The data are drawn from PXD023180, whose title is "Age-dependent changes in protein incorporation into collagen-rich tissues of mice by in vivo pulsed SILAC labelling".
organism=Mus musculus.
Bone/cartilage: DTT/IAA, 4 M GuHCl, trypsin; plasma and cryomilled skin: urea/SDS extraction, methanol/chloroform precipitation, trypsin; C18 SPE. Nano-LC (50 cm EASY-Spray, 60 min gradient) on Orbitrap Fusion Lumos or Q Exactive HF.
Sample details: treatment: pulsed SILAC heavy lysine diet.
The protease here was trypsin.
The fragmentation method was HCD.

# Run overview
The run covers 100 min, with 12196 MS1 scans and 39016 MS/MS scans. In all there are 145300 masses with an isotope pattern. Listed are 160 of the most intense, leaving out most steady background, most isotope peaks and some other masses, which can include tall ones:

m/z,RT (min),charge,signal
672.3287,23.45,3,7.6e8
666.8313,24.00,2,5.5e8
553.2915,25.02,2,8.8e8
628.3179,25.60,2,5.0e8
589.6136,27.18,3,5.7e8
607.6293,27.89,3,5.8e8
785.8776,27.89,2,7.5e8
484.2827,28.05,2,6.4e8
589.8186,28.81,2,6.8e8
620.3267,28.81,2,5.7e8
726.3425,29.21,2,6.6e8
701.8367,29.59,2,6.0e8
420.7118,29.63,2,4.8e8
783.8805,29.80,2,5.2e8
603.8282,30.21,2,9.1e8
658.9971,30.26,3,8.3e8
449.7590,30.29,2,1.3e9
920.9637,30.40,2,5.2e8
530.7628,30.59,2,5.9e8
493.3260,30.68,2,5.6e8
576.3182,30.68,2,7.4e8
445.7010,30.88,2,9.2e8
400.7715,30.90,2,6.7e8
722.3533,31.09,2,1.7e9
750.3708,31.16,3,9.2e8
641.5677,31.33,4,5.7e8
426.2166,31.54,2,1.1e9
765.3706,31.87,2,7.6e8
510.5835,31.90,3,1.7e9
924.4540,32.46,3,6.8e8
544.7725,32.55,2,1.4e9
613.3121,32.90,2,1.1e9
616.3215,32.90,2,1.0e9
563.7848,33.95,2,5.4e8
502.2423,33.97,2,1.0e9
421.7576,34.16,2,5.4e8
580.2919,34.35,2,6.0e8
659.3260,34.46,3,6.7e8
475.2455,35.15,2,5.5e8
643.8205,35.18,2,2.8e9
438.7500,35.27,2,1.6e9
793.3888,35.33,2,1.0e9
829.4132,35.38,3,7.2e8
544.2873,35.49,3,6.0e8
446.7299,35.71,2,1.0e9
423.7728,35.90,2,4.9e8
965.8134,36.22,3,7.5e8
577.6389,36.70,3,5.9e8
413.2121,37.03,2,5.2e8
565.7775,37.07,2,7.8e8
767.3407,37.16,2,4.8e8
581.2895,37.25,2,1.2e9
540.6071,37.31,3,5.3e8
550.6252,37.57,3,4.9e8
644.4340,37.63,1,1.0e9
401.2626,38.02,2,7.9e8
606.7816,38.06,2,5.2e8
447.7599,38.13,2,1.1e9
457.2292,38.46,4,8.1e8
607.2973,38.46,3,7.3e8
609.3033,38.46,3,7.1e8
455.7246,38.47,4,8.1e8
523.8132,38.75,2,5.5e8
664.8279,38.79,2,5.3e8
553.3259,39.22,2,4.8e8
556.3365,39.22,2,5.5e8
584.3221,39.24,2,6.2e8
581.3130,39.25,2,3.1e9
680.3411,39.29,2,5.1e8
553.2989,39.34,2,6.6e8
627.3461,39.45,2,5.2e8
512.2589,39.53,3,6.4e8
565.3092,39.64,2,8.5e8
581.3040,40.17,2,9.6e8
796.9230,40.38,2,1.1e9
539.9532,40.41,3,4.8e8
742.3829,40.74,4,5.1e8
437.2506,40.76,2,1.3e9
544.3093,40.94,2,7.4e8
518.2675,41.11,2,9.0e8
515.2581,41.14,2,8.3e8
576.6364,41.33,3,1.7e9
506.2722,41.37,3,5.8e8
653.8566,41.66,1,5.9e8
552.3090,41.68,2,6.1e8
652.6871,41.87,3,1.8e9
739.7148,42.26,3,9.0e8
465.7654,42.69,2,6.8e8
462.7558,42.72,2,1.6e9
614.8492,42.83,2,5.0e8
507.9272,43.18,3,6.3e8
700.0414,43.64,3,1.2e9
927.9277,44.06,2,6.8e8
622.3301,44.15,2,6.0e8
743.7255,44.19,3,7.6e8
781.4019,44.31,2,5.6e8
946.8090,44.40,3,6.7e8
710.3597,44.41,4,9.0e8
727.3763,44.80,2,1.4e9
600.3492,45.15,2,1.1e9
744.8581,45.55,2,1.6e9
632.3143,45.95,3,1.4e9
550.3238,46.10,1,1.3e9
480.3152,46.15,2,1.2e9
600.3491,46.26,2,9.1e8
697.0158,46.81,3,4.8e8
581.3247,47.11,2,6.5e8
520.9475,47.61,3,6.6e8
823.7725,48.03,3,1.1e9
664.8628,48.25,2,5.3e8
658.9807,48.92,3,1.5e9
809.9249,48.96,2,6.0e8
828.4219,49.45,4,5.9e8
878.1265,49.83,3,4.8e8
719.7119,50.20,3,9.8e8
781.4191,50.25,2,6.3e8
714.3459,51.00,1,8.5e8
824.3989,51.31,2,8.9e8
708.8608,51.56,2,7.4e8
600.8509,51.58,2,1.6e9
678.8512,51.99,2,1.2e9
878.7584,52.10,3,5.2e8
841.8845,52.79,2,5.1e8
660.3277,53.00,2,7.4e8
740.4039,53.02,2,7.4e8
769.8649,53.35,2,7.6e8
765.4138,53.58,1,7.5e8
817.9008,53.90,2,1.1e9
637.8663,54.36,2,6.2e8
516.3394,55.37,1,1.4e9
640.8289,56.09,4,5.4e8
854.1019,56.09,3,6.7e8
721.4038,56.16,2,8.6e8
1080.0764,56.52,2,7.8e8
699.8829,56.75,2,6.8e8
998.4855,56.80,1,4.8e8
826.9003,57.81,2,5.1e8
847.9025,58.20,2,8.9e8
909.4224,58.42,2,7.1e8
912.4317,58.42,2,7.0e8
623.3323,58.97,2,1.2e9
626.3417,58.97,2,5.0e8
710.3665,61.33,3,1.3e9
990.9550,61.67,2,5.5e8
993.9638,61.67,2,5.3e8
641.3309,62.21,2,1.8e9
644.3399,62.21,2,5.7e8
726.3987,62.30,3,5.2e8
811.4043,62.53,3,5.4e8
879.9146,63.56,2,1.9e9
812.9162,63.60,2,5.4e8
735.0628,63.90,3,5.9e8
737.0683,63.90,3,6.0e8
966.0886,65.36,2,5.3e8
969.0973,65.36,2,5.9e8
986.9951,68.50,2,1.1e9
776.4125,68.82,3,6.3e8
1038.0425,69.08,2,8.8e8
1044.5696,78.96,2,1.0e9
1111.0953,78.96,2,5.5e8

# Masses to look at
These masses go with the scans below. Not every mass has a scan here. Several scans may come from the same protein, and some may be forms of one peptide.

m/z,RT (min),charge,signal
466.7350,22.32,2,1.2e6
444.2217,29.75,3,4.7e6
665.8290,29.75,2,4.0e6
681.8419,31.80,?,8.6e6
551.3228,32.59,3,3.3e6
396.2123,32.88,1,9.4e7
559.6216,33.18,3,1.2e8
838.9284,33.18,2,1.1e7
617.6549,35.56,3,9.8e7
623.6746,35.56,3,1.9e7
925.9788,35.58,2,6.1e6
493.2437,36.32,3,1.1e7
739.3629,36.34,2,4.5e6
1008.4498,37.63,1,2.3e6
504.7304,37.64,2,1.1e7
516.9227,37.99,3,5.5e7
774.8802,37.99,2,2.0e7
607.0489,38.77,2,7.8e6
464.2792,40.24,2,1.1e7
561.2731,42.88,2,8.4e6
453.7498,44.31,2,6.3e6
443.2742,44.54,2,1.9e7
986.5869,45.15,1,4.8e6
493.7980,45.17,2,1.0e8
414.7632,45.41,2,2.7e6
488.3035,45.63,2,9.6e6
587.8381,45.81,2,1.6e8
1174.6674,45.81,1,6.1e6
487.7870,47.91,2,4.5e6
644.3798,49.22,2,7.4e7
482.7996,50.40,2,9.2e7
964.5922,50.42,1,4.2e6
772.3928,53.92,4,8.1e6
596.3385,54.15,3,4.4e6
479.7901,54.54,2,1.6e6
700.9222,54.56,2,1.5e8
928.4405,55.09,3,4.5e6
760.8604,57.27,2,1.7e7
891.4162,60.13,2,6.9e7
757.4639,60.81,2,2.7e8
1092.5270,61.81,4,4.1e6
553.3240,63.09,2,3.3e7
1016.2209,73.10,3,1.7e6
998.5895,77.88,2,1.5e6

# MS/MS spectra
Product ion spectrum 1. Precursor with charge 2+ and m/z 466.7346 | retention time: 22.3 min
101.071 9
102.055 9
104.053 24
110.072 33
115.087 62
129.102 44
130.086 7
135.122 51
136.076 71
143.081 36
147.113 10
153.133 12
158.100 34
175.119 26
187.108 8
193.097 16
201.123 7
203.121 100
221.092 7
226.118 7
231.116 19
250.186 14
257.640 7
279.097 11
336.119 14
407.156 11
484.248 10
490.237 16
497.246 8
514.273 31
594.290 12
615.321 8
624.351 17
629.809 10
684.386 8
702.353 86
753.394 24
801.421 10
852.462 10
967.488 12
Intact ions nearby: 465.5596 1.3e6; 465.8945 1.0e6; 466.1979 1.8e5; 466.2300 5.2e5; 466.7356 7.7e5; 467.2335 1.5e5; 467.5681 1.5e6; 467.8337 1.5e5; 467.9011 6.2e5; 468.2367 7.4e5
First choice: MVSTPQNR, probability 99%
Source protein: Chitinase-like protein 3 (Chil3, O35744) (or a close relative)
Assigned peaks: 101.071 [imm. Q] | 104.053 [imm. M] | 175.119 [y1+] | 203.121 [a2+] | 231.116 [b2+] | 257.640 [y4++] | 497.246 [y4-NH3+] | 514.273 [y4+] | 615.321 [y5+] | 702.353 [y6+] | 801.421 [y7+]

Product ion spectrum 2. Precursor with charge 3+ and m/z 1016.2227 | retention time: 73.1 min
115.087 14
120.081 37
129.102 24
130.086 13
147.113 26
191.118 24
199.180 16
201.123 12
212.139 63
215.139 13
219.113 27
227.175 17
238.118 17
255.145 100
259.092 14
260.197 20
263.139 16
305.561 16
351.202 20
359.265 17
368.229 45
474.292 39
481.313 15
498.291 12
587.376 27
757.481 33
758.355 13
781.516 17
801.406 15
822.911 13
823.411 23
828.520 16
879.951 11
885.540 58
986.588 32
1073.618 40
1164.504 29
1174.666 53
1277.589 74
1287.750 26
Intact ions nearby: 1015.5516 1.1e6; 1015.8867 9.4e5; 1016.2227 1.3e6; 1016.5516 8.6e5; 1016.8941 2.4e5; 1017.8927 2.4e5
First choice: AFEEESVEKDIPRLLLTSTGAGIIDVIK isolated at M+3, probability 99%
Source protein: Chitinase-like protein 3 (Chil3, O35744)
Assigned peaks: 120.081 [imm. F] | 129.102 [y1-H2O+] | 130.086 [y1-NH3+] | 147.113 [y1+] | 191.118 [a2+] | 199.180 [int. LL-CO] | 215.139 [int. LT] | 219.113 [b2+] | 227.175 [int. LL] | 259.092 [int. EE] | 260.197 [y2+] | 359.265 [y3+] | 474.292 [y4+] | 587.376 [y5+] | 757.481 [y7+] | 828.520 [y8+] | 885.540 [y9+] | 986.588 [y10+] | 1073.618 [y11+] | 1164.504 [b10+] | 1174.666 [y12+] | 1277.589 [b11+] | 1287.750 [y13+]

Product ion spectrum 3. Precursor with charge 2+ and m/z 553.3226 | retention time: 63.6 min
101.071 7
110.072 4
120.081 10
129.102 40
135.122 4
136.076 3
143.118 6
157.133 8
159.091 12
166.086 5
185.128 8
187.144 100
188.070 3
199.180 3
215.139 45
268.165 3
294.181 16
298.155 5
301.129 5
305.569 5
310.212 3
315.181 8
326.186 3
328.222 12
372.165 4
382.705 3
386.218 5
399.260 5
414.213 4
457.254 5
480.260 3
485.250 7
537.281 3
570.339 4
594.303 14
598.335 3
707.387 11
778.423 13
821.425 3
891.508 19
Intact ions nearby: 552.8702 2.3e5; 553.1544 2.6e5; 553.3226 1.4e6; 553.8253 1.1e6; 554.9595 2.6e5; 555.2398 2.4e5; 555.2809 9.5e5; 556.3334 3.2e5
First choice: TLLAIGGWKF, probability 99%
Source protein: Chitinase-like protein 3 (Chil3, O35744) (or a close relative)
Assigned peaks: 120.081 [imm. F] | 157.133 [int. LA-CO] | 159.091 [imm. W] | 166.086 [y1+] | 185.128 [int. LA] | 187.144 [a2+] | 215.139 [b2+] | 294.181 [y2+] | 301.129 [int. GGW] | 310.212 [b3-H2O+] | 315.181 [int. WK] | 328.222 [b3+] | 399.260 [b4+] | 414.213 [int. IGGW] | 480.260 [y3+] | 537.281 [y4+] | 594.303 [y5+] | 707.387 [y6+] | 778.423 [y7+] | 891.508 [y8+]

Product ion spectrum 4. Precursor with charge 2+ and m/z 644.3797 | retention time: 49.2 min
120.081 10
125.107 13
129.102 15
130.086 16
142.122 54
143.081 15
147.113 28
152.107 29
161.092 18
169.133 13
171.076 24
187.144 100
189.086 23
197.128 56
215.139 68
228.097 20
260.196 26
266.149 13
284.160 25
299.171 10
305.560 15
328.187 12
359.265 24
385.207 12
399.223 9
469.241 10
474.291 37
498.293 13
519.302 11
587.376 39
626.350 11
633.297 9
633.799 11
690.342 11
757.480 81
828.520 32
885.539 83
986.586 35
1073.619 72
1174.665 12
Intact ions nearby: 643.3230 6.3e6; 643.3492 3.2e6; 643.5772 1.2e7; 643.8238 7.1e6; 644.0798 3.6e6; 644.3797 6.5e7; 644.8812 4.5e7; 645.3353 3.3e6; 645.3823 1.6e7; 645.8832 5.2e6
First choice: LTSTGAGIIDVIK, probability 99%
Source protein: Chitinase-like protein 3 (Chil3, O35744)
Assigned peaks: 129.102 [y1-H2O+] | 130.086 [y1-NH3+] | 147.113 [y1+] | 161.092 [int. TS-CO] | 171.076 [int. TS-H2O] | 187.144 [a2+] | 189.086 [int. TS] | 197.128 [b2-H2O+] | 215.139 [b2+] | 260.196 [y2+] | 284.160 [b3-H2O+] | 299.171 [int. GAGI] | 328.187 [int. IDV] | 359.265 [y3+] | 385.207 [b4-H2O+] | 399.223 [int. GIID] | 474.291 [y4+] | 587.376 [y5+] | 757.480 [y7+] | 828.520 [y8+] | 885.539 [y9+] | 986.586 [y10+] | 1073.619 [y11+] | 1174.665 [y12+]

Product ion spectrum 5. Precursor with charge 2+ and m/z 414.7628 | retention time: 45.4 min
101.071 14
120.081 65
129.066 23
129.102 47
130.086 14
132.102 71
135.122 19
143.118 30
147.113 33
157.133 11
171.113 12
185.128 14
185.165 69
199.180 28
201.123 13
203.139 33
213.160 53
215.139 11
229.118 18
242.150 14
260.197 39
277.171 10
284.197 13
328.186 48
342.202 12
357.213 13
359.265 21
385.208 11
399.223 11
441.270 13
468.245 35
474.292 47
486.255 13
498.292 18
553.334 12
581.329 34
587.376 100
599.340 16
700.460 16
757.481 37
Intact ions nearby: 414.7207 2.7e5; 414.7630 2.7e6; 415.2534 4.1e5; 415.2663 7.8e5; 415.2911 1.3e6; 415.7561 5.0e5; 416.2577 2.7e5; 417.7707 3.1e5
Relative to scan 4, this peptide measures about 459.23 Da lighter. The peaks in common include that scan's y1+, y2+, y3+, y4+, y5+ and y7+.
First choice: AGIIDVIK, probability 99%
Source protein: Chitinase-like protein 3 (Chil3, O35744)
Assigned peaks: 101.071 [a2+] | 129.066 [b2+] | 129.102 [y1-H2O+] | 130.086 [y1-NH3+] | 147.113 [y1+] | 242.150 [b3+] | 260.197 [y2+] | 284.197 [int. GII] | 328.186 [int. IDV] | 342.202 [int. IID] | 359.265 [y3+] | 399.223 [int. GIID] | 441.270 [int. IIDV] | 474.292 [y4+] | 587.376 [y5+] | 700.460 [y6+] | 757.481 [y7+]

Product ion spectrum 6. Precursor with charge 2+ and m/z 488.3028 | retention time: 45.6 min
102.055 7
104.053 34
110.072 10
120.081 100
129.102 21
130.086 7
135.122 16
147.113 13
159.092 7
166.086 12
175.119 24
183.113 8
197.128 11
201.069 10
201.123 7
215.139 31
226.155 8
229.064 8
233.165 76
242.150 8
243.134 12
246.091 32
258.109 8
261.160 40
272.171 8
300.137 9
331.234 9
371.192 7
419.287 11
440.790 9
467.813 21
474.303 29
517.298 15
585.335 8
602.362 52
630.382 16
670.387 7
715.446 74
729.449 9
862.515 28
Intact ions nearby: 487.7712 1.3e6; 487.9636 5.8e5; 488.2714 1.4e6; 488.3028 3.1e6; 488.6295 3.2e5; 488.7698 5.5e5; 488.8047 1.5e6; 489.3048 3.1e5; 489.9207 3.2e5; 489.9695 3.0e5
First choice: IFIQSVIR, probability 99%
Source protein: Chitinase-like protein 3 (Chil3, O35744)
Assigned peaks: 120.081 [imm. F] | 175.119 [y1+] | 233.165 [a2+] | 242.150 [int. IQ] | 261.160 [b2+] | 474.303 [y4+] | 585.335 [y5-NH3+] | 602.362 [y5+] | 670.387 [b6-H2O+] | 715.446 [y6+] | 862.515 [y7+]

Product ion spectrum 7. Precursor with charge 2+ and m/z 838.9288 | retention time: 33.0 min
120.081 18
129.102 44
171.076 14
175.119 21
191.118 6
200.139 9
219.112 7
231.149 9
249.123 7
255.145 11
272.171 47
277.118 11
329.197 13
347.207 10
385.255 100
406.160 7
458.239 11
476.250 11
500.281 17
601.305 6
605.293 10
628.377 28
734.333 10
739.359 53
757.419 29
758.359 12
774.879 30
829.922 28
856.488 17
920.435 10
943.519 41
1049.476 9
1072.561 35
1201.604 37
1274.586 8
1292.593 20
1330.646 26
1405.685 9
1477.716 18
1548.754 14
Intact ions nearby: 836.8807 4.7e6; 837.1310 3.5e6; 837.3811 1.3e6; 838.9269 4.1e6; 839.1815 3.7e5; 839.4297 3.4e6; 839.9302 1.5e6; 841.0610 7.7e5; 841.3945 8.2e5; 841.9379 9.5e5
First choice: KAFEEESVEKDIPR, probability 99%
Source protein: Chitinase-like protein 3 (Chil3, O35744)
Assigned peaks: 120.081 [imm. F] | 175.119 [y1+] | 191.118 [int. AF-CO] | 200.139 [b2+] | 219.112 [int. AF] | 249.123 [int. FE-CO] | 255.145 [y2-NH3+] | 272.171 [y2+] | 277.118 [int. FE] | 329.197 [b3-H2O+] | 347.207 [b3+] | 385.255 [y3+] | 406.160 [int. FEE] | 458.239 [b4-H2O+] | 476.250 [b4+] | 500.281 [y4+] | 601.305 [y10++] | 605.293 [b5+] | 628.377 [y5+] | 734.333 [b6+] | 739.359 [y12++] | 757.419 [y6+] | 774.879 [y13++] | 829.922 [prec-H2O++] | 856.488 [y7+] | 920.435 [b8+] | 943.519 [y8+] | 1049.476 [b9+] | 1072.561 [y9+] | 1201.604 [y10+] | 1274.586 [b11-H2O+] | 1292.593 [b11+] | 1330.646 [y11+] | 1405.685 [b12+] | 1477.716 [y12+] | 1548.754 [y13+]

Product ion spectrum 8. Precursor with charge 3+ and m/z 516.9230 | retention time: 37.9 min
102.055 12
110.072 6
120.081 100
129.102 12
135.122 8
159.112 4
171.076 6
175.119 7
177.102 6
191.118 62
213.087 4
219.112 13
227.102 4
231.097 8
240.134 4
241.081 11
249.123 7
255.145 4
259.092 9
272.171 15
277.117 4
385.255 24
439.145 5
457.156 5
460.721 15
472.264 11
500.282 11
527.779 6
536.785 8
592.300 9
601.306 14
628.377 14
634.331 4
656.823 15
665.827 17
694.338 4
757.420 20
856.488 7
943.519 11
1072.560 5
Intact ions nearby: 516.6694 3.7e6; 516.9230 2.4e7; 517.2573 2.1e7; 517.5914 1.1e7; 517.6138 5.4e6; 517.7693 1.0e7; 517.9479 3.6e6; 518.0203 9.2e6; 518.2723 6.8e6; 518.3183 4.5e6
Relative to scan 7, the neutral mass is about 128.10 Da lighter. The peaks in common include that scan's y3+, y4+, y5+, y6+, y7+, y8+, y9+ and y10++. Shifted by that mass: that scan's b3+ to 219.112 (b2+ here).
First choice: AFEEESVEKDIPR, probability 99%
Source protein: Chitinase-like protein 3 (Chil3, O35744)
Assigned peaks: 102.055 [imm. E] | 120.081 [imm. F] | 175.119 [y1+] | 191.118 [a2+] | 219.112 [b2+] | 231.097 [int. EE-CO] | 241.081 [int. EE-H2O] | 249.123 [int. FE-CO] | 255.145 [y2-NH3+] | 259.092 [int. EE] | 272.171 [y2+] | 277.117 [int. FE] | 385.255 [y3+] | 472.264 [y8++] | 500.282 [y4+] | 527.779 [y9-H2O++] | 536.785 [y9++] | 592.300 [y10-H2O++] | 601.306 [y10++] | 628.377 [y5+] | 656.823 [y11-H2O++] | 665.827 [y11++] | 757.420 [y6+] | 856.488 [y7+] | 943.519 [y8+] | 1072.560 [y9+]

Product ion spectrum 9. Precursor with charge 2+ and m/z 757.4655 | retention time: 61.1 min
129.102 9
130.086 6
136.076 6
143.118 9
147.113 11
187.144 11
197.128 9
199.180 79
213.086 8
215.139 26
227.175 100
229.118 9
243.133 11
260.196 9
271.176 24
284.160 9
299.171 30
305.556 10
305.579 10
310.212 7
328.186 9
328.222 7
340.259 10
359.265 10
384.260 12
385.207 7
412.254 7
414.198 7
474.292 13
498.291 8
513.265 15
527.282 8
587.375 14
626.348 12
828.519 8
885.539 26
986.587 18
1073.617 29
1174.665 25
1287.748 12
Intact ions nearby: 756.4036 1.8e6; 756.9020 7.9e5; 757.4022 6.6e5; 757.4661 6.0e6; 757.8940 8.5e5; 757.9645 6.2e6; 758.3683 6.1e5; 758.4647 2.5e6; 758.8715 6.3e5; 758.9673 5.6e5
Compared with scan 4, this peptide measures about 226.17 Da heavier. Recurring here: scan 4's y3+, y4+, y5+, y8+, y9+, y10+, y11+ and y12+.
First choice: LLLTSTGAGIIDVIK, probability 99%
Source protein: Chitinase-like protein 3 (Chil3, O35744)
Assigned peaks: 129.102 [y1-H2O+] | 130.086 [y1-NH3+] | 147.113 [y1+] | 187.144 [int. LT-CO] | 197.128 [int. LT-H2O] | 199.180 [a2+] | 215.139 [int. LT] | 227.175 [b2+] | 229.118 [int. ID] | 260.196 [y2+] | 299.171 [int. GAGI] | 310.212 [int. LLT-H2O] | 328.186 [int. IDV] | 328.222 [int. LLT] | 340.259 [b3+] | 359.265 [y3+] | 474.292 [y4+] | 587.375 [y5+] | 828.519 [y8+] | 885.539 [y9+] | 986.587 [y10+] | 1073.617 [y11+] | 1174.665 [y12+] | 1287.748 [y13+]

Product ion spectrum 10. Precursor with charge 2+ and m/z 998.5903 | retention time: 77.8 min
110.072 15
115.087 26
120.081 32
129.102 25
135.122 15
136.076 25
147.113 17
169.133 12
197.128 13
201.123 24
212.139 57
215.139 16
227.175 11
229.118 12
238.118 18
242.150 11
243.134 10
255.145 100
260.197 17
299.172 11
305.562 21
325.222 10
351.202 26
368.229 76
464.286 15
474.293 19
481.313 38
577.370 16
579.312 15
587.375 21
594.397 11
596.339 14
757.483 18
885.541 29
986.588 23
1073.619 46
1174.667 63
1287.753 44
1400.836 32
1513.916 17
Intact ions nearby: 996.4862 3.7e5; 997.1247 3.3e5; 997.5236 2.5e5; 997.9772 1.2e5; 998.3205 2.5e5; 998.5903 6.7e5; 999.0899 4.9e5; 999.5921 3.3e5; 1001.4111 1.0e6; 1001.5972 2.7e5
Against scan 9, this peptide measures about 482.25 Da heavier. Shared peaks include that scan's y2+, y4+, y5+, y9+, y10+, y11+, y12+ and y13+.
First choice: DIPR[Deamidated]LLLTSTGAGIIDVIK, probability 90%
Source protein: Chitinase-like protein 3 (Chil3, O35744)
Assigned peaks: 129.102 [y1-H2O+] | 147.113 [y1+] | 197.128 [int. LT-H2O] | 201.123 [a2+] | 215.139 [int. LT] | 227.175 [int. LL] | 229.118 [b2+] | 242.150 [int. AGI] | 255.145 [int. PR[Deamidated]] | 260.197 [y2+] | 299.172 [int. GAGI] | 368.229 [int. IPR[Deamidated]] | 474.293 [y4+] | 481.313 [int. IPR[Deamidated]L] | 579.312 [b5-NH3+] | 587.375 [y5+] | 594.397 [int. PR[Deamidated]LLL] | 596.339 [b5+] | 757.483 [y7+] | 885.541 [y9+] | 986.588 [y10+] | 1073.619 [y11+] | 1174.667 [y12+] | 1287.753 [y13+] | 1400.836 [y14+] | 1513.916 [y15+]

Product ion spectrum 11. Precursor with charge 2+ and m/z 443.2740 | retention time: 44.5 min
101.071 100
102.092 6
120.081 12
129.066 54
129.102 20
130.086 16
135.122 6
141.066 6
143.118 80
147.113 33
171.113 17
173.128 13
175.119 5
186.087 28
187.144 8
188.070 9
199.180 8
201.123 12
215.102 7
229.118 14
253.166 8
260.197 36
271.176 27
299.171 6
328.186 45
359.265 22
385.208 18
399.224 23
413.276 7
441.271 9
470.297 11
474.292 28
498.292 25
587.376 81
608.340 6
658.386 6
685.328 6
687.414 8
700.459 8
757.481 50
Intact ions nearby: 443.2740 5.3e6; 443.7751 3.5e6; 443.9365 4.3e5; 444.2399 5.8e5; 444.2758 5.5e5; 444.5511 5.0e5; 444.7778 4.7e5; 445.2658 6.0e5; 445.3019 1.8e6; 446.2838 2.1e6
Against scan 5, the neutral mass is about 57.02 Da heavier. The peaks in common include scan 5's y1+, y2+, y3+, y4+, y5+, y6+ and y7+. Shifted by that mass: scan 5's b2+ to 186.087 (b3+ here), b3+ to 299.171 (b4+ here).
First choice: GAGIIDVIK, probability 99%
Source protein: Chitinase-like protein 3 (Chil3, O35744)
Assigned peaks: 101.071 [a2+] | 129.066 [b2+] | 129.102 [y1-H2O+] | 130.086 [y1-NH3+] | 143.118 [int. GI-CO] | 147.113 [y1+] | 171.113 [int. GI] | 186.087 [b3+] | 201.123 [int. ID-CO] | 215.102 [int. DV] | 229.118 [int. ID] | 260.197 [y2+] | 271.176 [a4+] | 299.171 [b4+] | 328.186 [int. IDV] | 359.265 [y3+] | 399.224 [int. GIID] | 441.271 [int. IIDV] | 474.292 [y4+] | 587.376 [y5+] | 608.340 [b7-H2O+] | 700.459 [y6+] | 757.481 [y7+]

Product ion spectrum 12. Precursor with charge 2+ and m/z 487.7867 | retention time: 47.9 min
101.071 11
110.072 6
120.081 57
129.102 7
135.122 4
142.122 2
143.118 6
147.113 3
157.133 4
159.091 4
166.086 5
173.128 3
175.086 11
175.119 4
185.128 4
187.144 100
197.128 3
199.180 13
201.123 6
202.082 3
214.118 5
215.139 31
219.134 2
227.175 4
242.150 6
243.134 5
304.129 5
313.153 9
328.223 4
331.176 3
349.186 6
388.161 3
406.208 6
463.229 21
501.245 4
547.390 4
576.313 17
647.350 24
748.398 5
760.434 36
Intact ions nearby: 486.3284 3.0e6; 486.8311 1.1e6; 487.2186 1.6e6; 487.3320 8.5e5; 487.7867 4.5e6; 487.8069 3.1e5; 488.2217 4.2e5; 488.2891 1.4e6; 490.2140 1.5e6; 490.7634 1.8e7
Relative to scan 3, the neutral mass is about 131.07 Da lighter. Recurring here: scan 3's b2+ and b3+. Moved by the same mass: that scan's y3+ to 349.186 (y2+ here), y4+ to 406.208 (y3+ here), y5+ to 463.229 (y4+ here), y6+ to 576.313 (y5+ here), y7+ to 647.350 (y6+ here).
First choice: TLLAIGGW[Oxidation]K, probability 90%
Source protein: Chitinase-like protein 3 (Chil3, O35744) (or a close relative)
Assigned peaks: 129.102 [y1-H2O+] | 147.113 [y1+] | 157.133 [int. LA-CO] | 159.091 [imm. W] | 185.128 [int. LA] | 187.144 [a2+] | 197.128 [b2-H2O+] | 199.180 [int. LL-CO] | 215.139 [b2+] | 227.175 [int. LL] | 242.150 [int. AIG] | 328.223 [b3+] | 331.176 [y2-H2O+] | 349.186 [y2+] | 406.208 [y3+] | 463.229 [y4+] | 576.313 [y5+] | 647.350 [y6+] | 760.434 [y7+]

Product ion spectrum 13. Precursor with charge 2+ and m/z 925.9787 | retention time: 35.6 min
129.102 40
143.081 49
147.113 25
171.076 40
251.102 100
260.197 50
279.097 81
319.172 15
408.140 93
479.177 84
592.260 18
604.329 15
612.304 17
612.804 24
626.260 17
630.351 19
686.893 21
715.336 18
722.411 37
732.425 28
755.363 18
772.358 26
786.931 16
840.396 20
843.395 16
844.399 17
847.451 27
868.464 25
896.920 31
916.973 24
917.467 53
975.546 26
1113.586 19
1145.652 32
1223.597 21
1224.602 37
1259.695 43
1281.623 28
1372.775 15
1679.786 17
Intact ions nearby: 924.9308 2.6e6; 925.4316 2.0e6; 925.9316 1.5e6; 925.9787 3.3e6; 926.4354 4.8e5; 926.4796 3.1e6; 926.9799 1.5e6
First choice: DYEALNGLKDKNTELK, probability 99%
Source protein: Chitinase-like protein 3 (Chil3, O35744)
Assigned peaks: 129.102 [y1-H2O+] | 147.113 [y1+] | 251.102 [a2+] | 260.197 [y2+] | 279.097 [b2+] | 408.140 [b3+] | 479.177 [b4+] | 592.260 [b5+] | 604.329 [y5+] | 630.351 [y11++] | 686.893 [y12++] | 722.411 [y13++] | 732.425 [y6+] | 786.931 [y14++] | 847.451 [y7+] | 868.464 [y15++] | 916.973 [prec-H2O++] | 917.467 [prec-NH3++] | 975.546 [y8+] | 1145.652 [y10+] | 1259.695 [y11+] | 1372.775 [y12+]

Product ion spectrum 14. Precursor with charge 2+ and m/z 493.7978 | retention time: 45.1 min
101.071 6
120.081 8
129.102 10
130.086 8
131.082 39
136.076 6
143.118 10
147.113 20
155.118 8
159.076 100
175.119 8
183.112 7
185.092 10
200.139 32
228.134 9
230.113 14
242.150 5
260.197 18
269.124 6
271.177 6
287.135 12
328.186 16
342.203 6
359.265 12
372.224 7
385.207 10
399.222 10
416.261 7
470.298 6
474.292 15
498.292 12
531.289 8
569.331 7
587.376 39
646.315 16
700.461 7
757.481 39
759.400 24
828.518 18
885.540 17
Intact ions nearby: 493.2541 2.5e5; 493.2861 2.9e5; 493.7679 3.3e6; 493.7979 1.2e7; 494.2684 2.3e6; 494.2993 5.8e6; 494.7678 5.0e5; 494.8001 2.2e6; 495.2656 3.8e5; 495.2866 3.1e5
Against scan 11, this peptide measures about 101.05 Da heavier. Shared peaks include scan 11's y1+, y2+, y3+, y4+, y5+, y6+ and y7+. Shifted by that mass: scan 11's b2+ to 230.113 (b3+ here), b3+ to 287.135 (b4+ here).
First choice: TGAGIIDVIK, probability 99%
Source protein: Chitinase-like protein 3 (Chil3, O35744)
Assigned peaks: 129.102 [y1-H2O+] | 130.086 [y1-NH3+] | 131.082 [a2+] | 147.113 [y1+] | 159.076 [b2+] | 230.113 [b3+] | 242.150 [int. AGI] | 260.197 [y2+] | 269.124 [b4-H2O+] | 287.135 [b4+] | 328.186 [int. IDV] | 342.203 [int. IID] | 359.265 [y3+] | 399.222 [int. GIID] | 474.292 [y4+] | 587.376 [y5+] | 700.461 [y6+] | 757.481 [y7+] | 828.518 [y8+] | 885.540 [y9+]

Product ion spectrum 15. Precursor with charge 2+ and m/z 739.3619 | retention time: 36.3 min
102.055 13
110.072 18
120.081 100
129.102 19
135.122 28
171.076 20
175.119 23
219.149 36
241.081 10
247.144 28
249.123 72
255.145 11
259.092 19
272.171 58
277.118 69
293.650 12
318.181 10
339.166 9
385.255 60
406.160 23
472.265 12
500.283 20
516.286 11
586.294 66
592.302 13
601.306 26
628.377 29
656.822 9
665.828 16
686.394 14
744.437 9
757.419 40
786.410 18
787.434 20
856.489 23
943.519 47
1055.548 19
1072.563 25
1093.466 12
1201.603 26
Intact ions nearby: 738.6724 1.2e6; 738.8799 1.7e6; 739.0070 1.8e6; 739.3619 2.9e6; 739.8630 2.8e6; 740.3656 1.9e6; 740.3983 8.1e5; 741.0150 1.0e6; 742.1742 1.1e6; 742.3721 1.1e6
Relative to scan 8, the neutral mass is about 71.04 Da lighter. Recurring here: that scan's y5+, y6+, y7+, y8+, y8++, y9+, y10++ and y11++.
First choice: FEEESVEKDIPR, probability 99%
Source protein: Chitinase-like protein 3 (Chil3, O35744)
Assigned peaks: 102.055 [imm. E] | 120.081 [imm. F] | 175.119 [y1+] | 241.081 [int. EE-H2O] | 249.123 [a2+] | 255.145 [y2-NH3+] | 259.092 [int. EE] | 272.171 [y2+] | 277.118 [b2+] | 385.255 [y3+] | 406.160 [b3+] | 472.265 [y8++] | 500.283 [y4+] | 592.302 [y10-H2O++] | 601.306 [y10++] | 628.377 [y5+] | 656.822 [y11-H2O++] | 665.828 [y11++] | 757.419 [y6+] | 856.489 [y7+] | 943.519 [y8+] | 1072.563 [y9+] | 1093.466 [b9+] | 1201.603 [y10+]

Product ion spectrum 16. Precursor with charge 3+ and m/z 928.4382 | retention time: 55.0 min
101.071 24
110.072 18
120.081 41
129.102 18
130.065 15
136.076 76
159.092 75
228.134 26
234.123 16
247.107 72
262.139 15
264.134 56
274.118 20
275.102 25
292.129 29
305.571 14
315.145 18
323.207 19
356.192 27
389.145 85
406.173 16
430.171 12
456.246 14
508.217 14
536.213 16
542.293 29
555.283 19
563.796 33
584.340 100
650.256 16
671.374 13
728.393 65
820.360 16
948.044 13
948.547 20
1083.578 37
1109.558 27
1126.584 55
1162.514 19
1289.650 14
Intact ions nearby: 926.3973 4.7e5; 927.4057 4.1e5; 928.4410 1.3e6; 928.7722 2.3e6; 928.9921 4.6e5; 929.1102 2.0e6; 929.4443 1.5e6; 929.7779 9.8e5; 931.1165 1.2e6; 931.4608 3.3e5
First choice: QYNFDGLNLDWQYPGSR[Deamidated]GSPPKDK, probability 40%
Source protein: Chitinase-like protein 3 (Chil3, O35744) (or a close relative), if the peptide is right
Assigned peaks: 101.071 [a1+] | 120.081 [imm. F] | 129.102 [y1-H2O+] | 136.076 [imm. Y] | 159.092 [imm. W] | 228.134 [int. LN] | 262.139 [y2+] | 264.134 [a2+] | 274.118 [b2-H2O+] | 275.102 [b2-NH3+] | 292.129 [b2+] | 315.145 [int. WQ] | 323.207 [int. PPK] | 389.145 [b3-NH3+] | 406.173 [b3+] | 430.171 [int. DWQ] | 456.246 [int. LNLD] | 536.213 [b4-NH3+] | 555.283 [y11-NH3++] | 563.796 [y11++] | 584.340 [y5+] | 650.256 [b5-H2O+] | 671.374 [y6+] | 728.393 [y7+] | 820.360 [b7-H2O+] | 1109.558 [y11-NH3+] | 1126.584 [y11+] | 1162.514 [b10-H2O+] | 1289.650 [y12+]

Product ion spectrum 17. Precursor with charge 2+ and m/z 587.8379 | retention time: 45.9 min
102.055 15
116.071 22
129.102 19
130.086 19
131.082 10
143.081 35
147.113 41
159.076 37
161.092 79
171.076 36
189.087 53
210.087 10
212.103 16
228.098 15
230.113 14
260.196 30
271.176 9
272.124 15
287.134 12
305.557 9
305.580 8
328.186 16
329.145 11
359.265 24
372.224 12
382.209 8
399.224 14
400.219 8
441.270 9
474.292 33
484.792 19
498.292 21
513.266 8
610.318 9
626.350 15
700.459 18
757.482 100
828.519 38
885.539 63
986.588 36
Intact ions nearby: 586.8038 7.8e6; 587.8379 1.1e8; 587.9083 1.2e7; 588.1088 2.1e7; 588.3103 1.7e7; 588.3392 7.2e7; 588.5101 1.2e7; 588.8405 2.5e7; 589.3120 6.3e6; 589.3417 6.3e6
Compared with scan 4, this peptide measures about 113.08 Da lighter. Shared peaks include that scan's y1+, y2+, y3+, y4+, y7+, y8+, y9+ and y10+.
First choice: TSTGAGIIDVIK, probability 99%
Source protein: Chitinase-like protein 3 (Chil3, O35744)
Assigned peaks: 129.102 [y1-H2O+] | 130.086 [y1-NH3+] | 131.082 [int. TG-CO] | 147.113 [y1+] | 159.076 [int. TG] | 161.092 [a2+] | 171.076 [b2-H2O+] | 189.087 [b2+] | 212.103 [int. TGA-H2O] | 230.113 [int. TGA] | 260.196 [y2+] | 272.124 [b3-H2O+] | 287.134 [int. TGAG] | 328.186 [int. IDV] | 329.145 [b4-H2O+] | 359.265 [y3+] | 399.224 [int. GIID] | 441.270 [int. IIDV] | 474.292 [y4+] | 484.792 [y10-H2O++] | 700.459 [y6+] | 757.482 [y7+] | 828.519 [y8+] | 885.539 [y9+] | 986.588 [y10+]

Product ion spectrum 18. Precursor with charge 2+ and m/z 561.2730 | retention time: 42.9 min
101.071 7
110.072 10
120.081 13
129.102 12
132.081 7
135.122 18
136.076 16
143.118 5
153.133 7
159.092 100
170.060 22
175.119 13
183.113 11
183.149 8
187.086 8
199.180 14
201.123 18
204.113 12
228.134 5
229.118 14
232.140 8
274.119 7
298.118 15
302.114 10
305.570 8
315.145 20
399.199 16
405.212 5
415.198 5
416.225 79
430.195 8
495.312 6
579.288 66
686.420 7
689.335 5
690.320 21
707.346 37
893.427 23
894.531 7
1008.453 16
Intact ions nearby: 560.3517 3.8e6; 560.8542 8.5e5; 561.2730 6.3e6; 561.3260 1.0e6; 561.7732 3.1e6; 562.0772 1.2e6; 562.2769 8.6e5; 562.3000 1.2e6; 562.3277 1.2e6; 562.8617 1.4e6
First choice: LDWQYPGSR, probability 99%
Source protein: Chitinase-like protein 3 (Chil3, O35744) (or a close relative)
Assigned peaks: 101.071 [imm. Q] | 136.076 [imm. Y] | 159.092 [imm. W] | 175.119 [y1+] | 201.123 [a2+] | 229.118 [b2+] | 274.119 [int. DW-CO] | 302.114 [int. DW] | 315.145 [int. WQ] | 399.199 [y4-NH3+] | 415.198 [b3+] | 416.225 [y4+] | 579.288 [y5+] | 689.335 [y6-H2O+] | 690.320 [y6-NH3+] | 707.346 [y6+] | 893.427 [y7+] | 1008.453 [y8+]

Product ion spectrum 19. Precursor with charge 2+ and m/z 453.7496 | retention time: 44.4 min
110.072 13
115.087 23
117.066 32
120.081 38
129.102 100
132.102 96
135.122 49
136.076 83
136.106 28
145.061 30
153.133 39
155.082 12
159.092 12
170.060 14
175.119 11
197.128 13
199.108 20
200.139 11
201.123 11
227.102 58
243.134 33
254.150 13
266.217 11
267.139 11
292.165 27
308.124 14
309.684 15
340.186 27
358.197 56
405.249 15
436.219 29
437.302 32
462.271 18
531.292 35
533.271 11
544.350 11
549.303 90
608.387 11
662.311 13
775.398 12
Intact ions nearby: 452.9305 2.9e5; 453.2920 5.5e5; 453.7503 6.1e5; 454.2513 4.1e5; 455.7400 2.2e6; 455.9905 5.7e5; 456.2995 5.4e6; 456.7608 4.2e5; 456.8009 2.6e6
First choice: SGYKIPEL, probability 98%
Source protein: Chitinase-like protein 3 (Chil3, O35744) (or a close relative)
Assigned peaks: 117.066 [a2+] | 132.102 [y1+] | 136.076 [imm. Y] | 145.061 [b2+] | 199.108 [int. PE-CO] | 227.102 [int. PE] | 243.134 [y2-H2O+] | 292.165 [int. YK] | 308.124 [b3+] | 340.186 [y3-H2O+] | 358.197 [y3+] | 405.249 [int. YKI] | 436.219 [b4+] | 462.271 [int. GYKI] | 531.292 [b5-H2O+] | 549.303 [b5+] | 775.398 [b7+]

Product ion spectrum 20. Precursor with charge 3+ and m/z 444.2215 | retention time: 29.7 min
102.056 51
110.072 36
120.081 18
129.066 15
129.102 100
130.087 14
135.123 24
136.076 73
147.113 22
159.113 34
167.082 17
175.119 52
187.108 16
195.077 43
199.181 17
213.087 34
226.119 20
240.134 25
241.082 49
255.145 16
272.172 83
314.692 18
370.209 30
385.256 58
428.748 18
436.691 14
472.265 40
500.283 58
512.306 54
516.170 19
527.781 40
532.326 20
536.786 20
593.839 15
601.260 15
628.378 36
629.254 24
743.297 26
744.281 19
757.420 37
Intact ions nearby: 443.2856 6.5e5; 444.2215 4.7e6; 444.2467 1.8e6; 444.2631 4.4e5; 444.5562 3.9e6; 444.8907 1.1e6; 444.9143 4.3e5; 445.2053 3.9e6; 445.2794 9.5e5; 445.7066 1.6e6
Relative to scan 15, this peptide measures about 147.07 Da lighter. The peaks in common include scan 15's y1+, y2+, y3+, y4+, y5+, y6+ and y8++.
First choice: EEESVEKDIPR, probability 99%
Source protein: Chitinase-like protein 3 (Chil3, O35744)
Assigned peaks: 102.056 [a1+] | 159.113 [int. SV-CO] | 175.119 [y1+] | 187.108 [int. SV] | 241.082 [b2-H2O+] | 255.145 [y2-NH3+] | 272.172 [y2+] | 314.692 [y5++] | 370.209 [y6-H2O++] | 385.256 [y3+] | 428.748 [y7++] | 472.265 [y8++] | 500.283 [y4+] | 527.781 [y9-H2O++] | 536.786 [y9++] | 628.378 [y5+] | 757.420 [y6+]

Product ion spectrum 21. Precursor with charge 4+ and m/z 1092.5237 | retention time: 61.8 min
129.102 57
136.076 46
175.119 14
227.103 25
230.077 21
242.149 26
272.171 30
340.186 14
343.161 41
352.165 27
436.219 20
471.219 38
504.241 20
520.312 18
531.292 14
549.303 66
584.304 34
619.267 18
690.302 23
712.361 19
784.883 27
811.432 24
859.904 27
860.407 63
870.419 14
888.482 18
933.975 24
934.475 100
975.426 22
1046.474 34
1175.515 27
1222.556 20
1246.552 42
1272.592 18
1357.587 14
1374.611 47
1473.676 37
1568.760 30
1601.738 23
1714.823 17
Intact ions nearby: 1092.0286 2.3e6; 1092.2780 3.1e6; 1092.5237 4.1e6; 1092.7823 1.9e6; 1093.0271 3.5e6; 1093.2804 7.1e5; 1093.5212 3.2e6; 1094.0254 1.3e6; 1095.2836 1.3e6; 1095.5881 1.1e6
First choice: SGYKIPELSQSLDYIQ[Deamidated]VMTYDLHDPKDGYTGENSPLYK isolated at M+1, probability 25% / SGYKIPELSQ[Deamidated]SLDYIQVMTYDLHDPKDGYTGENSPLYK isolated at M+1, probability 20% / SGYKIPELSQSLDYIQVMTYDLHDPKDGYTGENSPLYK isolated at M+2, probability 15%
The 1 Da shift has two readings: isotope or deamidation.
Source protein: Chitinase-like protein 3 (Chil3, O35744), if the peptide is right
Assigned peaks (best match): 129.102 [y1-H2O+] | 136.076 [imm. Y] | 340.186 [int. IPE] | 436.219 [b4+] | 520.312 [y4+] | 531.292 [b5-H2O+] | 549.303 [b5+] | 784.883 [y14++] | 888.482 [b8+] | 1222.556 [y21++] | 1568.760 [y14+]

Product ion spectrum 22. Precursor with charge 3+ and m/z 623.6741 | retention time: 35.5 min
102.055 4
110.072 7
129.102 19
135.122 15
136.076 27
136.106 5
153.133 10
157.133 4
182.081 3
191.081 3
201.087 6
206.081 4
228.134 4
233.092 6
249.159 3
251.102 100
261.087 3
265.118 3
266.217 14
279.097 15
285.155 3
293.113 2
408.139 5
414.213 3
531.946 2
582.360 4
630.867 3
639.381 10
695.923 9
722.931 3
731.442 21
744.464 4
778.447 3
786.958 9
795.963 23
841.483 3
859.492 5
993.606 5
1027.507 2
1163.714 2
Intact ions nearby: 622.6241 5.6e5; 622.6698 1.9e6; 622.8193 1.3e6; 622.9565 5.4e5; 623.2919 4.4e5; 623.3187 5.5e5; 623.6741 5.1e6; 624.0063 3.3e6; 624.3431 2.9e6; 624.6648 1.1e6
Relative to scan 13, this peptide measures about 18.06 Da heavier. Shared peaks include scan 13's b2+ and b3+. Shifted by that mass, divided by the ion's charge: scan 13's y8+ to 993.606, y10+ to 1163.714, y11++ to 639.381, y12++ to 695.923, y13++ to 731.442.
First choice: DYEALNGLK[Label:13C(6)]DK[Label:13C(6)]NTELK[Label:13C(6)], probability 99%
Source protein: Chitinase-like protein 3 (Chil3, O35744)
Assigned peaks: 102.055 [imm. E] | 135.122 [y1-H2O+] | 136.076 [imm. Y] | 136.106 [y1-NH3+] | 153.133 [y1+] | 201.087 [int. EA] | 228.134 [int. LN] | 251.102 [a2+] | 261.087 [b2-H2O+] | 265.118 [int. YE-CO] | 266.217 [y2+] | 279.097 [b2+] | 285.155 [int. LNG] | 293.113 [int. YE] | 408.139 [b3+] | 582.360 [y10++] | 630.867 [y11-NH3++] | 639.381 [y11++] | 695.923 [y12++] | 722.931 [y13-NH3++] | 731.442 [y13++] | 744.464 [y6+] | 786.958 [y14-H2O++] | 795.963 [y14++] | 841.483 [y7-H2O+] | 859.492 [y7+] | 993.606 [y8+] | 1163.714 [y10+]

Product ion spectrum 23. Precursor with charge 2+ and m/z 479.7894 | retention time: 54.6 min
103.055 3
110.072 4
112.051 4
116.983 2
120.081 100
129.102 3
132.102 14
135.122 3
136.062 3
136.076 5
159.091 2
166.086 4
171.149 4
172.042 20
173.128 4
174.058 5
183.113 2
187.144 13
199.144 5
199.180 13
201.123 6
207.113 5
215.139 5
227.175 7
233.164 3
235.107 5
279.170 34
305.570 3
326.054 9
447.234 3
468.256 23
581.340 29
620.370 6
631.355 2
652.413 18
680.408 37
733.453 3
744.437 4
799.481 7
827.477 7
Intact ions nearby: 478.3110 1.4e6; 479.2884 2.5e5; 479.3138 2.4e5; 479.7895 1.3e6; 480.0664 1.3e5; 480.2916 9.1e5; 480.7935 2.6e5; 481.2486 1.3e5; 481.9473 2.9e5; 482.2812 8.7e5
Against scan 12, the neutral mass is about 15.99 Da lighter. Shared peaks include scan 12's b2+. Moved by the same mass: scan 12's y4+ to 447.234, y6+ to 631.355, y7+ to 744.437.
First choice: TLLAIGGWK, probability 90%
Source protein: Chitinase-like protein 3 (Chil3, O35744) (or a close relative)
Assigned peaks: 129.102 [y1-H2O+] | 159.091 [imm. W] | 187.144 [a2+] | 215.139 [b2+] | 447.234 [y4+] | 631.355 [y6+] | 744.437 [y7+]

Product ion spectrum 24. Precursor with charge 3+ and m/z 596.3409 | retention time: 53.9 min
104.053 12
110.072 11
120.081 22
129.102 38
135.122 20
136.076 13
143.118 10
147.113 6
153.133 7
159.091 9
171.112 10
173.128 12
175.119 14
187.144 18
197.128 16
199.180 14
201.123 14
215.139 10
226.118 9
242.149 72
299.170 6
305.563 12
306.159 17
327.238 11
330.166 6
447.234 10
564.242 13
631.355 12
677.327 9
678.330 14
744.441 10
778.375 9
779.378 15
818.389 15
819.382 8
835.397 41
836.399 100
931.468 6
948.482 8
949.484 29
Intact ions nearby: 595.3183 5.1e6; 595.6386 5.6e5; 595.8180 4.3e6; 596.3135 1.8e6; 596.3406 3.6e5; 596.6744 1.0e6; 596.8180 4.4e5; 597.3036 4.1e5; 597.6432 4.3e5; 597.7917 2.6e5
Compared with scan 23, the neutral mass is about 828.44 Da heavier. Shared peaks include scan 23's y4+, y6+ and y7+.
First choice: DKNTELKTLLAIGGWK, probability 90%
Source protein: Chitinase-like protein 3 (Chil3, O35744)
Assigned peaks: 129.102 [y1-H2O+] | 147.113 [y1+] | 159.091 [imm. W] | 226.118 [b2-H2O+] | 447.234 [y4+] | 631.355 [y6+] | 744.441 [y7+]
Likely co-fragmented peptide: AGLLGTLEEMR (2+, m/z 595.32): 175.119 [y1+] | 242.149 [b3+] | 306.159 [y2+] | 564.242 [y4+] | 677.327 [y5+] | 778.375 [y6+] | 835.397 [y7+] | 948.482 [y8+]

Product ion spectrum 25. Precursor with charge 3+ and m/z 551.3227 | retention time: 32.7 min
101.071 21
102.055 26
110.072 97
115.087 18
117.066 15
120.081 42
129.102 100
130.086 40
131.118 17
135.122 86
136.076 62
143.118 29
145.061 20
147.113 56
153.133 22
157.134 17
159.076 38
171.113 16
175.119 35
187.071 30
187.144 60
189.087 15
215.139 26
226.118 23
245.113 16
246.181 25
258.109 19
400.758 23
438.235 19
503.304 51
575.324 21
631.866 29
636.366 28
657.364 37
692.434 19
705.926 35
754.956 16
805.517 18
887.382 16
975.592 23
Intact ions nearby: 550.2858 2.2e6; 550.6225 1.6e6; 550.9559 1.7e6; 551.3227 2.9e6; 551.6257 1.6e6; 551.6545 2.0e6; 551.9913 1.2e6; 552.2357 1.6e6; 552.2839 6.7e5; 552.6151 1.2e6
First choice: GSPPKDKHLFSVLVK, probability 90%
Source protein: Chitinase-like protein 3 (Chil3, O35744)
Assigned peaks: 110.072 [imm. H] | 117.066 [a2+] | 120.081 [imm. F] | 129.102 [y1-H2O+] | 130.086 [y1-NH3+] | 145.061 [b2+] | 147.113 [y1+] | 246.181 [y2+] | 438.235 [int. PPKD] | 503.304 [y13+++] | 692.434 [y6+] | 705.926 [y12++] | 805.517 [y7+]

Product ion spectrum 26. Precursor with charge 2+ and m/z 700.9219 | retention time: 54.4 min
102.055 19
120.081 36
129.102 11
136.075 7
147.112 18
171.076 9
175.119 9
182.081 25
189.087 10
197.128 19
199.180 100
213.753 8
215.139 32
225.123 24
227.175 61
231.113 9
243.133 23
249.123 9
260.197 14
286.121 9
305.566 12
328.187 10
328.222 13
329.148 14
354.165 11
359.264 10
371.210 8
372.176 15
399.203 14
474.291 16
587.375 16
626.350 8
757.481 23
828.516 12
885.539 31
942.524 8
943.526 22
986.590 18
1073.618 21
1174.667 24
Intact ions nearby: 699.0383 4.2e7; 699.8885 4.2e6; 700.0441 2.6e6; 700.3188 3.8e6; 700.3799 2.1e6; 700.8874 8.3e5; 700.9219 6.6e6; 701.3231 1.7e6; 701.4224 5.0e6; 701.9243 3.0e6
Compared with scan 4, this peptide measures about 113.08 Da heavier. The peaks in common include that scan's y4+, y5+, y7+, y8+, y9+, y10+, y11+ and y12+. Shifted by that mass: scan 4's b2+ to 328.222 (b3+ here).
First choice: LLTSTGAGIIDVIK, probability 99%
Source protein: Chitinase-like protein 3 (Chil3, O35744)
Assigned peaks: 129.102 [y1-H2O+] | 147.112 [y1+] | 171.076 [int. TS-H2O] | 189.087 [int. TS] | 197.128 [int. LT-H2O] | 199.180 [a2+] | 215.139 [int. LT] | 227.175 [b2+] | 260.197 [y2+] | 328.187 [int. IDV] | 328.222 [b3+] | 359.264 [y3+] | 474.291 [y4+] | 587.375 [y5+] | 626.350 [b7-H2O+] | 757.481 [y7+] | 828.516 [y8+] | 885.539 [y9+] | 986.590 [y10+] | 1073.618 [y11+] | 1174.667 [y12+]

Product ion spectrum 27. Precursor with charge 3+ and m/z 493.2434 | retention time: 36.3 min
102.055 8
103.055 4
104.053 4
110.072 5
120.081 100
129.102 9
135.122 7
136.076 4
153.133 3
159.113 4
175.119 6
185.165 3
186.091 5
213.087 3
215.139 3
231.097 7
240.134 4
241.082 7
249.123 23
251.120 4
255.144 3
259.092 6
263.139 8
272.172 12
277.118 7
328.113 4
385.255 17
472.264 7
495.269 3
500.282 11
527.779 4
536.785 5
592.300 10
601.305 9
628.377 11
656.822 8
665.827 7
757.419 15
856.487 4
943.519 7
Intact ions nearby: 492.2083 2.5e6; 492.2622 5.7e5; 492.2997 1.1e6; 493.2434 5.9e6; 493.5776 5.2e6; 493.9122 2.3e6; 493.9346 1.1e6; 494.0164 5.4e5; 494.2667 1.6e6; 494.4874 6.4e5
Same neutral mass as scan 15, at another charge and at about the same time. Recurring here: scan 15's y4+, y5+, y6+, y7+, y8+, y8++, y10++ and y11++.
First choice: FEEESVEKDIPR, probability 99%
Source protein: Chitinase-like protein 3 (Chil3, O35744)
Assigned peaks: 102.055 [imm. E] | 120.081 [imm. F] | 175.119 [y1+] | 231.097 [int. EE-CO] | 241.082 [int. EE-H2O] | 249.123 [a2+] | 255.144 [y2-NH3+] | 259.092 [int. EE] | 272.172 [y2+] | 277.118 [b2+] | 385.255 [y3+] | 472.264 [y8++] | 500.282 [y4+] | 527.779 [y9-H2O++] | 536.785 [y9++] | 592.300 [y10-H2O++] | 601.305 [y10++] | 628.377 [y5+] | 656.822 [y11-H2O++] | 665.827 [y11++] | 757.419 [y6+] | 856.487 [y7+] | 943.519 [y8+]

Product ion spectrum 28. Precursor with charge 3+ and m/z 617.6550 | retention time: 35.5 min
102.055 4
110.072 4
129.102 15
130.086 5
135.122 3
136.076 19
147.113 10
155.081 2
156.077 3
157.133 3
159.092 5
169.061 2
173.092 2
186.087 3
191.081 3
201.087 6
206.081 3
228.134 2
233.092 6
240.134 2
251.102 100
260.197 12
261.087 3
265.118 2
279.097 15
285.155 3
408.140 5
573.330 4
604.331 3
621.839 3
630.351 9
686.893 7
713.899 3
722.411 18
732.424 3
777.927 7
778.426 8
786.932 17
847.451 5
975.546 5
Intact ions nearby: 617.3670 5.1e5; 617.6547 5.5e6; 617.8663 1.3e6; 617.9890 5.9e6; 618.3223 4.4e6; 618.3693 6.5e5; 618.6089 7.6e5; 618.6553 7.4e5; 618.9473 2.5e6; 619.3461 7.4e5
The same neutral mass as scan 13, at another charge and at about the same time. Recurring here: scan 13's y5+, y6+, y7+, y8+, y11++, y12++, y13++ and y14++.
First choice: DYEALNGLKDKNTELK, probability 99%
Source protein: Chitinase-like protein 3 (Chil3, O35744)
Assigned peaks: 102.055 [imm. E] | 129.102 [y1-H2O+] | 130.086 [y1-NH3+] | 136.076 [imm. Y] | 147.113 [y1+] | 173.092 [int. EA-CO] | 201.087 [int. EA] | 228.134 [int. LN] | 251.102 [a2+] | 260.197 [y2+] | 261.087 [b2-H2O+] | 279.097 [b2+] | 285.155 [int. LNG] | 408.140 [b3+] | 573.330 [y10++] | 604.331 [y5+] | 621.839 [y11-NH3++] | 630.351 [y11++] | 686.893 [y12++] | 713.899 [y13-NH3++] | 722.411 [y13++] | 732.424 [y6+] | 777.927 [y14-H2O++] | 778.426 [y14-NH3++] | 786.932 [y14++] | 847.451 [y7+] | 975.546 [y8+]

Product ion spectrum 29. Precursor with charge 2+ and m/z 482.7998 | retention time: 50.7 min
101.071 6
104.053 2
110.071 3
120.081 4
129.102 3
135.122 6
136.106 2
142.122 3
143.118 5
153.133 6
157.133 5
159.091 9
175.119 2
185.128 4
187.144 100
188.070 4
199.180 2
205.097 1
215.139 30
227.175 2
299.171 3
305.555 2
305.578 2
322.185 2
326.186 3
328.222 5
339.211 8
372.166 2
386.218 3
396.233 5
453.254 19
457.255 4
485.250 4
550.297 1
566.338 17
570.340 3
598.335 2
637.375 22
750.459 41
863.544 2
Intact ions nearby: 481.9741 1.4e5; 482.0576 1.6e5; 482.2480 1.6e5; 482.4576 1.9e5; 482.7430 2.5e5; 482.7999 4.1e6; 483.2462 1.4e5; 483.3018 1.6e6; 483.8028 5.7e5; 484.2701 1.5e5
Against scan 23, this peptide measures about 6.02 Da heavier. Shared peaks include that scan's b2+. Shifted by that mass: scan 23's y4+ to 453.254, y6+ to 637.375, y7+ to 750.459.
First choice: TLLAIGGWK[Label:13C(6)], probability 99%
Source protein: Chitinase-like protein 3 (Chil3, O35744) (or a close relative)
Assigned peaks: 135.122 [y1-H2O+] | 136.106 [y1-NH3+] | 153.133 [y1+] | 157.133 [int. LA-CO] | 159.091 [imm. W] | 185.128 [int. LA] | 187.144 [a2+] | 199.180 [int. LL-CO] | 215.139 [b2+] | 227.175 [int. LL] | 299.171 [int. AIGG] | 322.185 [y2-NH3+] | 328.222 [b3+] | 339.211 [y2+] | 396.233 [y3+] | 453.254 [y4+] | 566.338 [y5+] | 637.375 [y6+] | 750.459 [y7+] | 863.544 [y8+]

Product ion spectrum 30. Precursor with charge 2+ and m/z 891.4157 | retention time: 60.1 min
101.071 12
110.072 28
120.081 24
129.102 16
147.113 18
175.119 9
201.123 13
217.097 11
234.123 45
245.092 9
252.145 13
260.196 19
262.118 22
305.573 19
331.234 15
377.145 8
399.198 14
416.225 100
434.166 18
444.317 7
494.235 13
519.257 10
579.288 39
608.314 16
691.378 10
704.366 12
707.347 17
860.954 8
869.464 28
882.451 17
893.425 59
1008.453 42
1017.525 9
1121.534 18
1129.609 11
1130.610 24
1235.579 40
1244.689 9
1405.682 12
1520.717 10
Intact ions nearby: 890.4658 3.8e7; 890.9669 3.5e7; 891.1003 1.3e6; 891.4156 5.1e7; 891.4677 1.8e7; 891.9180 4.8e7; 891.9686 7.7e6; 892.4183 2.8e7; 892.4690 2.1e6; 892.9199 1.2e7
Compared with scan 18, the neutral mass is about 660.29 Da heavier. The peaks in common include that scan's y1+, y4+, y5+, y6+, y7+ and y8+.
First choice: NFDGLNLDWQYPGSR, probability 99%
Source protein: Chitinase-like protein 3 (Chil3, O35744) (or a close relative)
Assigned peaks: 101.071 [imm. Q] | 120.081 [imm. F] | 175.119 [y1+] | 234.123 [a2+] | 245.092 [b2-NH3+] | 262.118 [b2+] | 377.145 [b3+] | 399.198 [y4-NH3+] | 416.225 [y4+] | 434.166 [b4+] | 579.288 [y5+] | 707.347 [y6+] | 893.425 [y7+] | 1008.453 [y8+] | 1121.534 [y9+] | 1235.579 [y10+] | 1405.682 [y12+] | 1520.717 [y13+]

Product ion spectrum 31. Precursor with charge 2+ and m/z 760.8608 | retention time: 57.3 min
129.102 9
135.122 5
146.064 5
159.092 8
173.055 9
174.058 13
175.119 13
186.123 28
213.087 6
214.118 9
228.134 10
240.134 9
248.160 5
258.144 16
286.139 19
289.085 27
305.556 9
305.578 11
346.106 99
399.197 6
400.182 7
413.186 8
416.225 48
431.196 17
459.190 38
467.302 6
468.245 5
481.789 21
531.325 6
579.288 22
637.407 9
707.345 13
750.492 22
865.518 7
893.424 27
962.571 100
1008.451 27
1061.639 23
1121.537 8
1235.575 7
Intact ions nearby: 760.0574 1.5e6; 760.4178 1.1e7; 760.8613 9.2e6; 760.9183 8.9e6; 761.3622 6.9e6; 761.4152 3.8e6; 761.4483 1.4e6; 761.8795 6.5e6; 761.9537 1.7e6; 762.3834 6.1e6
Against scan 30, the neutral mass is about 261.11 Da lighter. Recurring here: scan 30's y1+, y4+, y5+, y6+, y7+, y8+, y9+ and y10+. Moved by the same mass: scan 30's b4+ to 173.055 (b2+ here).
First choice: DGLNLDWQYPGSR, probability 99%
Source protein: Chitinase-like protein 3 (Chil3, O35744) (or a close relative)
Assigned peaks: 159.092 [imm. W] | 173.055 [b2+] | 175.119 [y1+] | 258.144 [a3+] | 286.139 [b3+] | 399.197 [y4-NH3+] | 400.182 [b4+] | 416.225 [y4+] | 579.288 [y5+] | 707.345 [y6+] | 893.424 [y7+] | 1008.451 [y8+] | 1121.537 [y9+] | 1235.575 [y10+]

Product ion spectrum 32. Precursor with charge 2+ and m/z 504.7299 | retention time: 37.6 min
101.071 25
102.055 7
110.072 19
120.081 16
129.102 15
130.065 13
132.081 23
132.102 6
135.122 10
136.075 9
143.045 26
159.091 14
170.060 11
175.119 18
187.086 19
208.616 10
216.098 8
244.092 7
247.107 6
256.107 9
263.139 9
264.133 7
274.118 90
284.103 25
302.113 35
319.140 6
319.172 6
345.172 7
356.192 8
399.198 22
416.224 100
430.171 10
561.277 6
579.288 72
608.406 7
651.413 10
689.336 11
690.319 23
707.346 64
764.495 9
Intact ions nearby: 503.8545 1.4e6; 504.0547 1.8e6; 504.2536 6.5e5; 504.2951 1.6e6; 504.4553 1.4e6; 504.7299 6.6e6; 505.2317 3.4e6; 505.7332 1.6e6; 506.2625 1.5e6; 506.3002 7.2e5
Compared with scan 18, this peptide measures about 113.09 Da lighter. The peaks in common include scan 18's y1+, y4+, y5+ and y6+. Shifted by that mass: that scan's b3+ to 302.113 (b2+ here).
First choice: DWQYPGSR, probability 99%
Source protein: Chitinase-like protein 3 (Chil3, O35744) (or a close relative)
Assigned peaks: 101.071 [imm. Q] | 136.075 [imm. Y] | 159.091 [imm. W] | 175.119 [y1+] | 208.616 [y4++] | 274.118 [a2+] | 284.103 [b2-H2O+] | 302.113 [b2+] | 319.172 [y3+] | 345.172 [y6-H2O++] | 399.198 [y4-NH3+] | 416.224 [y4+] | 430.171 [b3+] | 561.277 [y5-H2O+] | 579.288 [y5+] | 689.336 [y6-H2O+] | 690.319 [y6-NH3+] | 707.346 [y6+]

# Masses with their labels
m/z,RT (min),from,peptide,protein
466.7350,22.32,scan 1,MVSTPQNR,Chil3 (or a close relative)
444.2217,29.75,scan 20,EEESVEKDIPR,Chil3
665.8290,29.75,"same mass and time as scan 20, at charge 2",EEESVEKDIPR,Chil3
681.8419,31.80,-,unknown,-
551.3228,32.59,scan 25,GSPPKDKHLFSVLVK,Chil3
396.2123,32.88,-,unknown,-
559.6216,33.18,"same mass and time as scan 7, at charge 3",KAFEEESVEKDIPR,Chil3
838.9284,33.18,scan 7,KAFEEESVEKDIPR,Chil3
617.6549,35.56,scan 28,DYEALNGLKDKNTELK,Chil3
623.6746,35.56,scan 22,DYEALNGLK[Label:13C(6)]DK[Label:13C(6)]NTELK[Label:13C(6)],Chil3
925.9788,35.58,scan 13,DYEALNGLKDKNTELK,Chil3
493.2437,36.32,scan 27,FEEESVEKDIPR,Chil3
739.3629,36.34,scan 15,FEEESVEKDIPR,Chil3
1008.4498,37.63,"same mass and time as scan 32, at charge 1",DWQYPGSR,Chil3 (or a close relative)
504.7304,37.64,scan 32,DWQYPGSR,Chil3 (or a close relative)
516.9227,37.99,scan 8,AFEEESVEKDIPR,Chil3
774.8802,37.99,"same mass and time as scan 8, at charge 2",AFEEESVEKDIPR,Chil3
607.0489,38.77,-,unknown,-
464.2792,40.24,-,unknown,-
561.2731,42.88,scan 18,LDWQYPGSR,Chil3 (or a close relative)
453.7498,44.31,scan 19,SGYKIPEL,Chil3 (or a close relative)
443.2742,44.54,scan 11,GAGIIDVIK,Chil3
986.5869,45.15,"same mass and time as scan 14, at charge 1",TGAGIIDVIK,Chil3
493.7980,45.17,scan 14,TGAGIIDVIK,Chil3
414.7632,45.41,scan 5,AGIIDVIK,Chil3
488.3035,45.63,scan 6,IFIQSVIR,Chil3
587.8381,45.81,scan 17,TSTGAGIIDVIK,Chil3
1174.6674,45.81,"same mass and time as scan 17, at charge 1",TSTGAGIIDVIK,Chil3
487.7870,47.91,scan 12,TLLAIGGW[Oxidation]K,Chil3 (or a close relative)
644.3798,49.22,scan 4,LTSTGAGIIDVIK,Chil3
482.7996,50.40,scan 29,TLLAIGGWK[Label:13C(6)],Chil3 (or a close relative)
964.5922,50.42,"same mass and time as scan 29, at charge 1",TLLAIGGWK[Label:13C(6)],Chil3 (or a close relative)
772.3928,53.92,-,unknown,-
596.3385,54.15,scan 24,DKNTELKTLLAIGGWK,Chil3
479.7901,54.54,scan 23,TLLAIGGWK,Chil3 (or a close relative)
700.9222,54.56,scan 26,LLTSTGAGIIDVIK,Chil3
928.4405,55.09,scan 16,QYNFDGLNLDWQYPGSR[Deamidated]GSPPKDK (only a guess),"Chil3 (or a close relative), if the peptide is right"
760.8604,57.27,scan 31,DGLNLDWQYPGSR,Chil3 (or a close relative)
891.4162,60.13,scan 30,NFDGLNLDWQYPGSR,Chil3 (or a close relative)
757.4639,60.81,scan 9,LLLTSTGAGIIDVIK,Chil3
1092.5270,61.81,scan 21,SGYKIPELSQSLDYIQ[Deamidated]VMTYDLHDPKDGYTGENSPLYK isolated at M+1 (only a guess),"Chil3, if the peptide is right"
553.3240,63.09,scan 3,TLLAIGGWKF,Chil3 (or a close relative)
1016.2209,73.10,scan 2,AFEEESVEKDIPRLLLTSTGAGIIDVIK isolated at M+3,Chil3
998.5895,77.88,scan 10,DIPR[Deamidated]LLLTSTGAGIIDVIK,Chil3

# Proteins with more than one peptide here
- Scans 1, 2, 3, 4, 5, 6, 7, 8, 9, 10, 11, 12, 13, 14, 15, 17, 18, 19, 20, 22, 23, 24, 25, 26, 27, 28, 29, 30, 31 and 32: 25 peptides of Chitinase-like protein 3 (Chil3, O35744). These scans cover residues 76-101, 109-116, 118-125, 131-160 and 164-200 of its 398 residues. 8 of the peptides could also come from a close relative. Scans 16 and 21 may belong here too.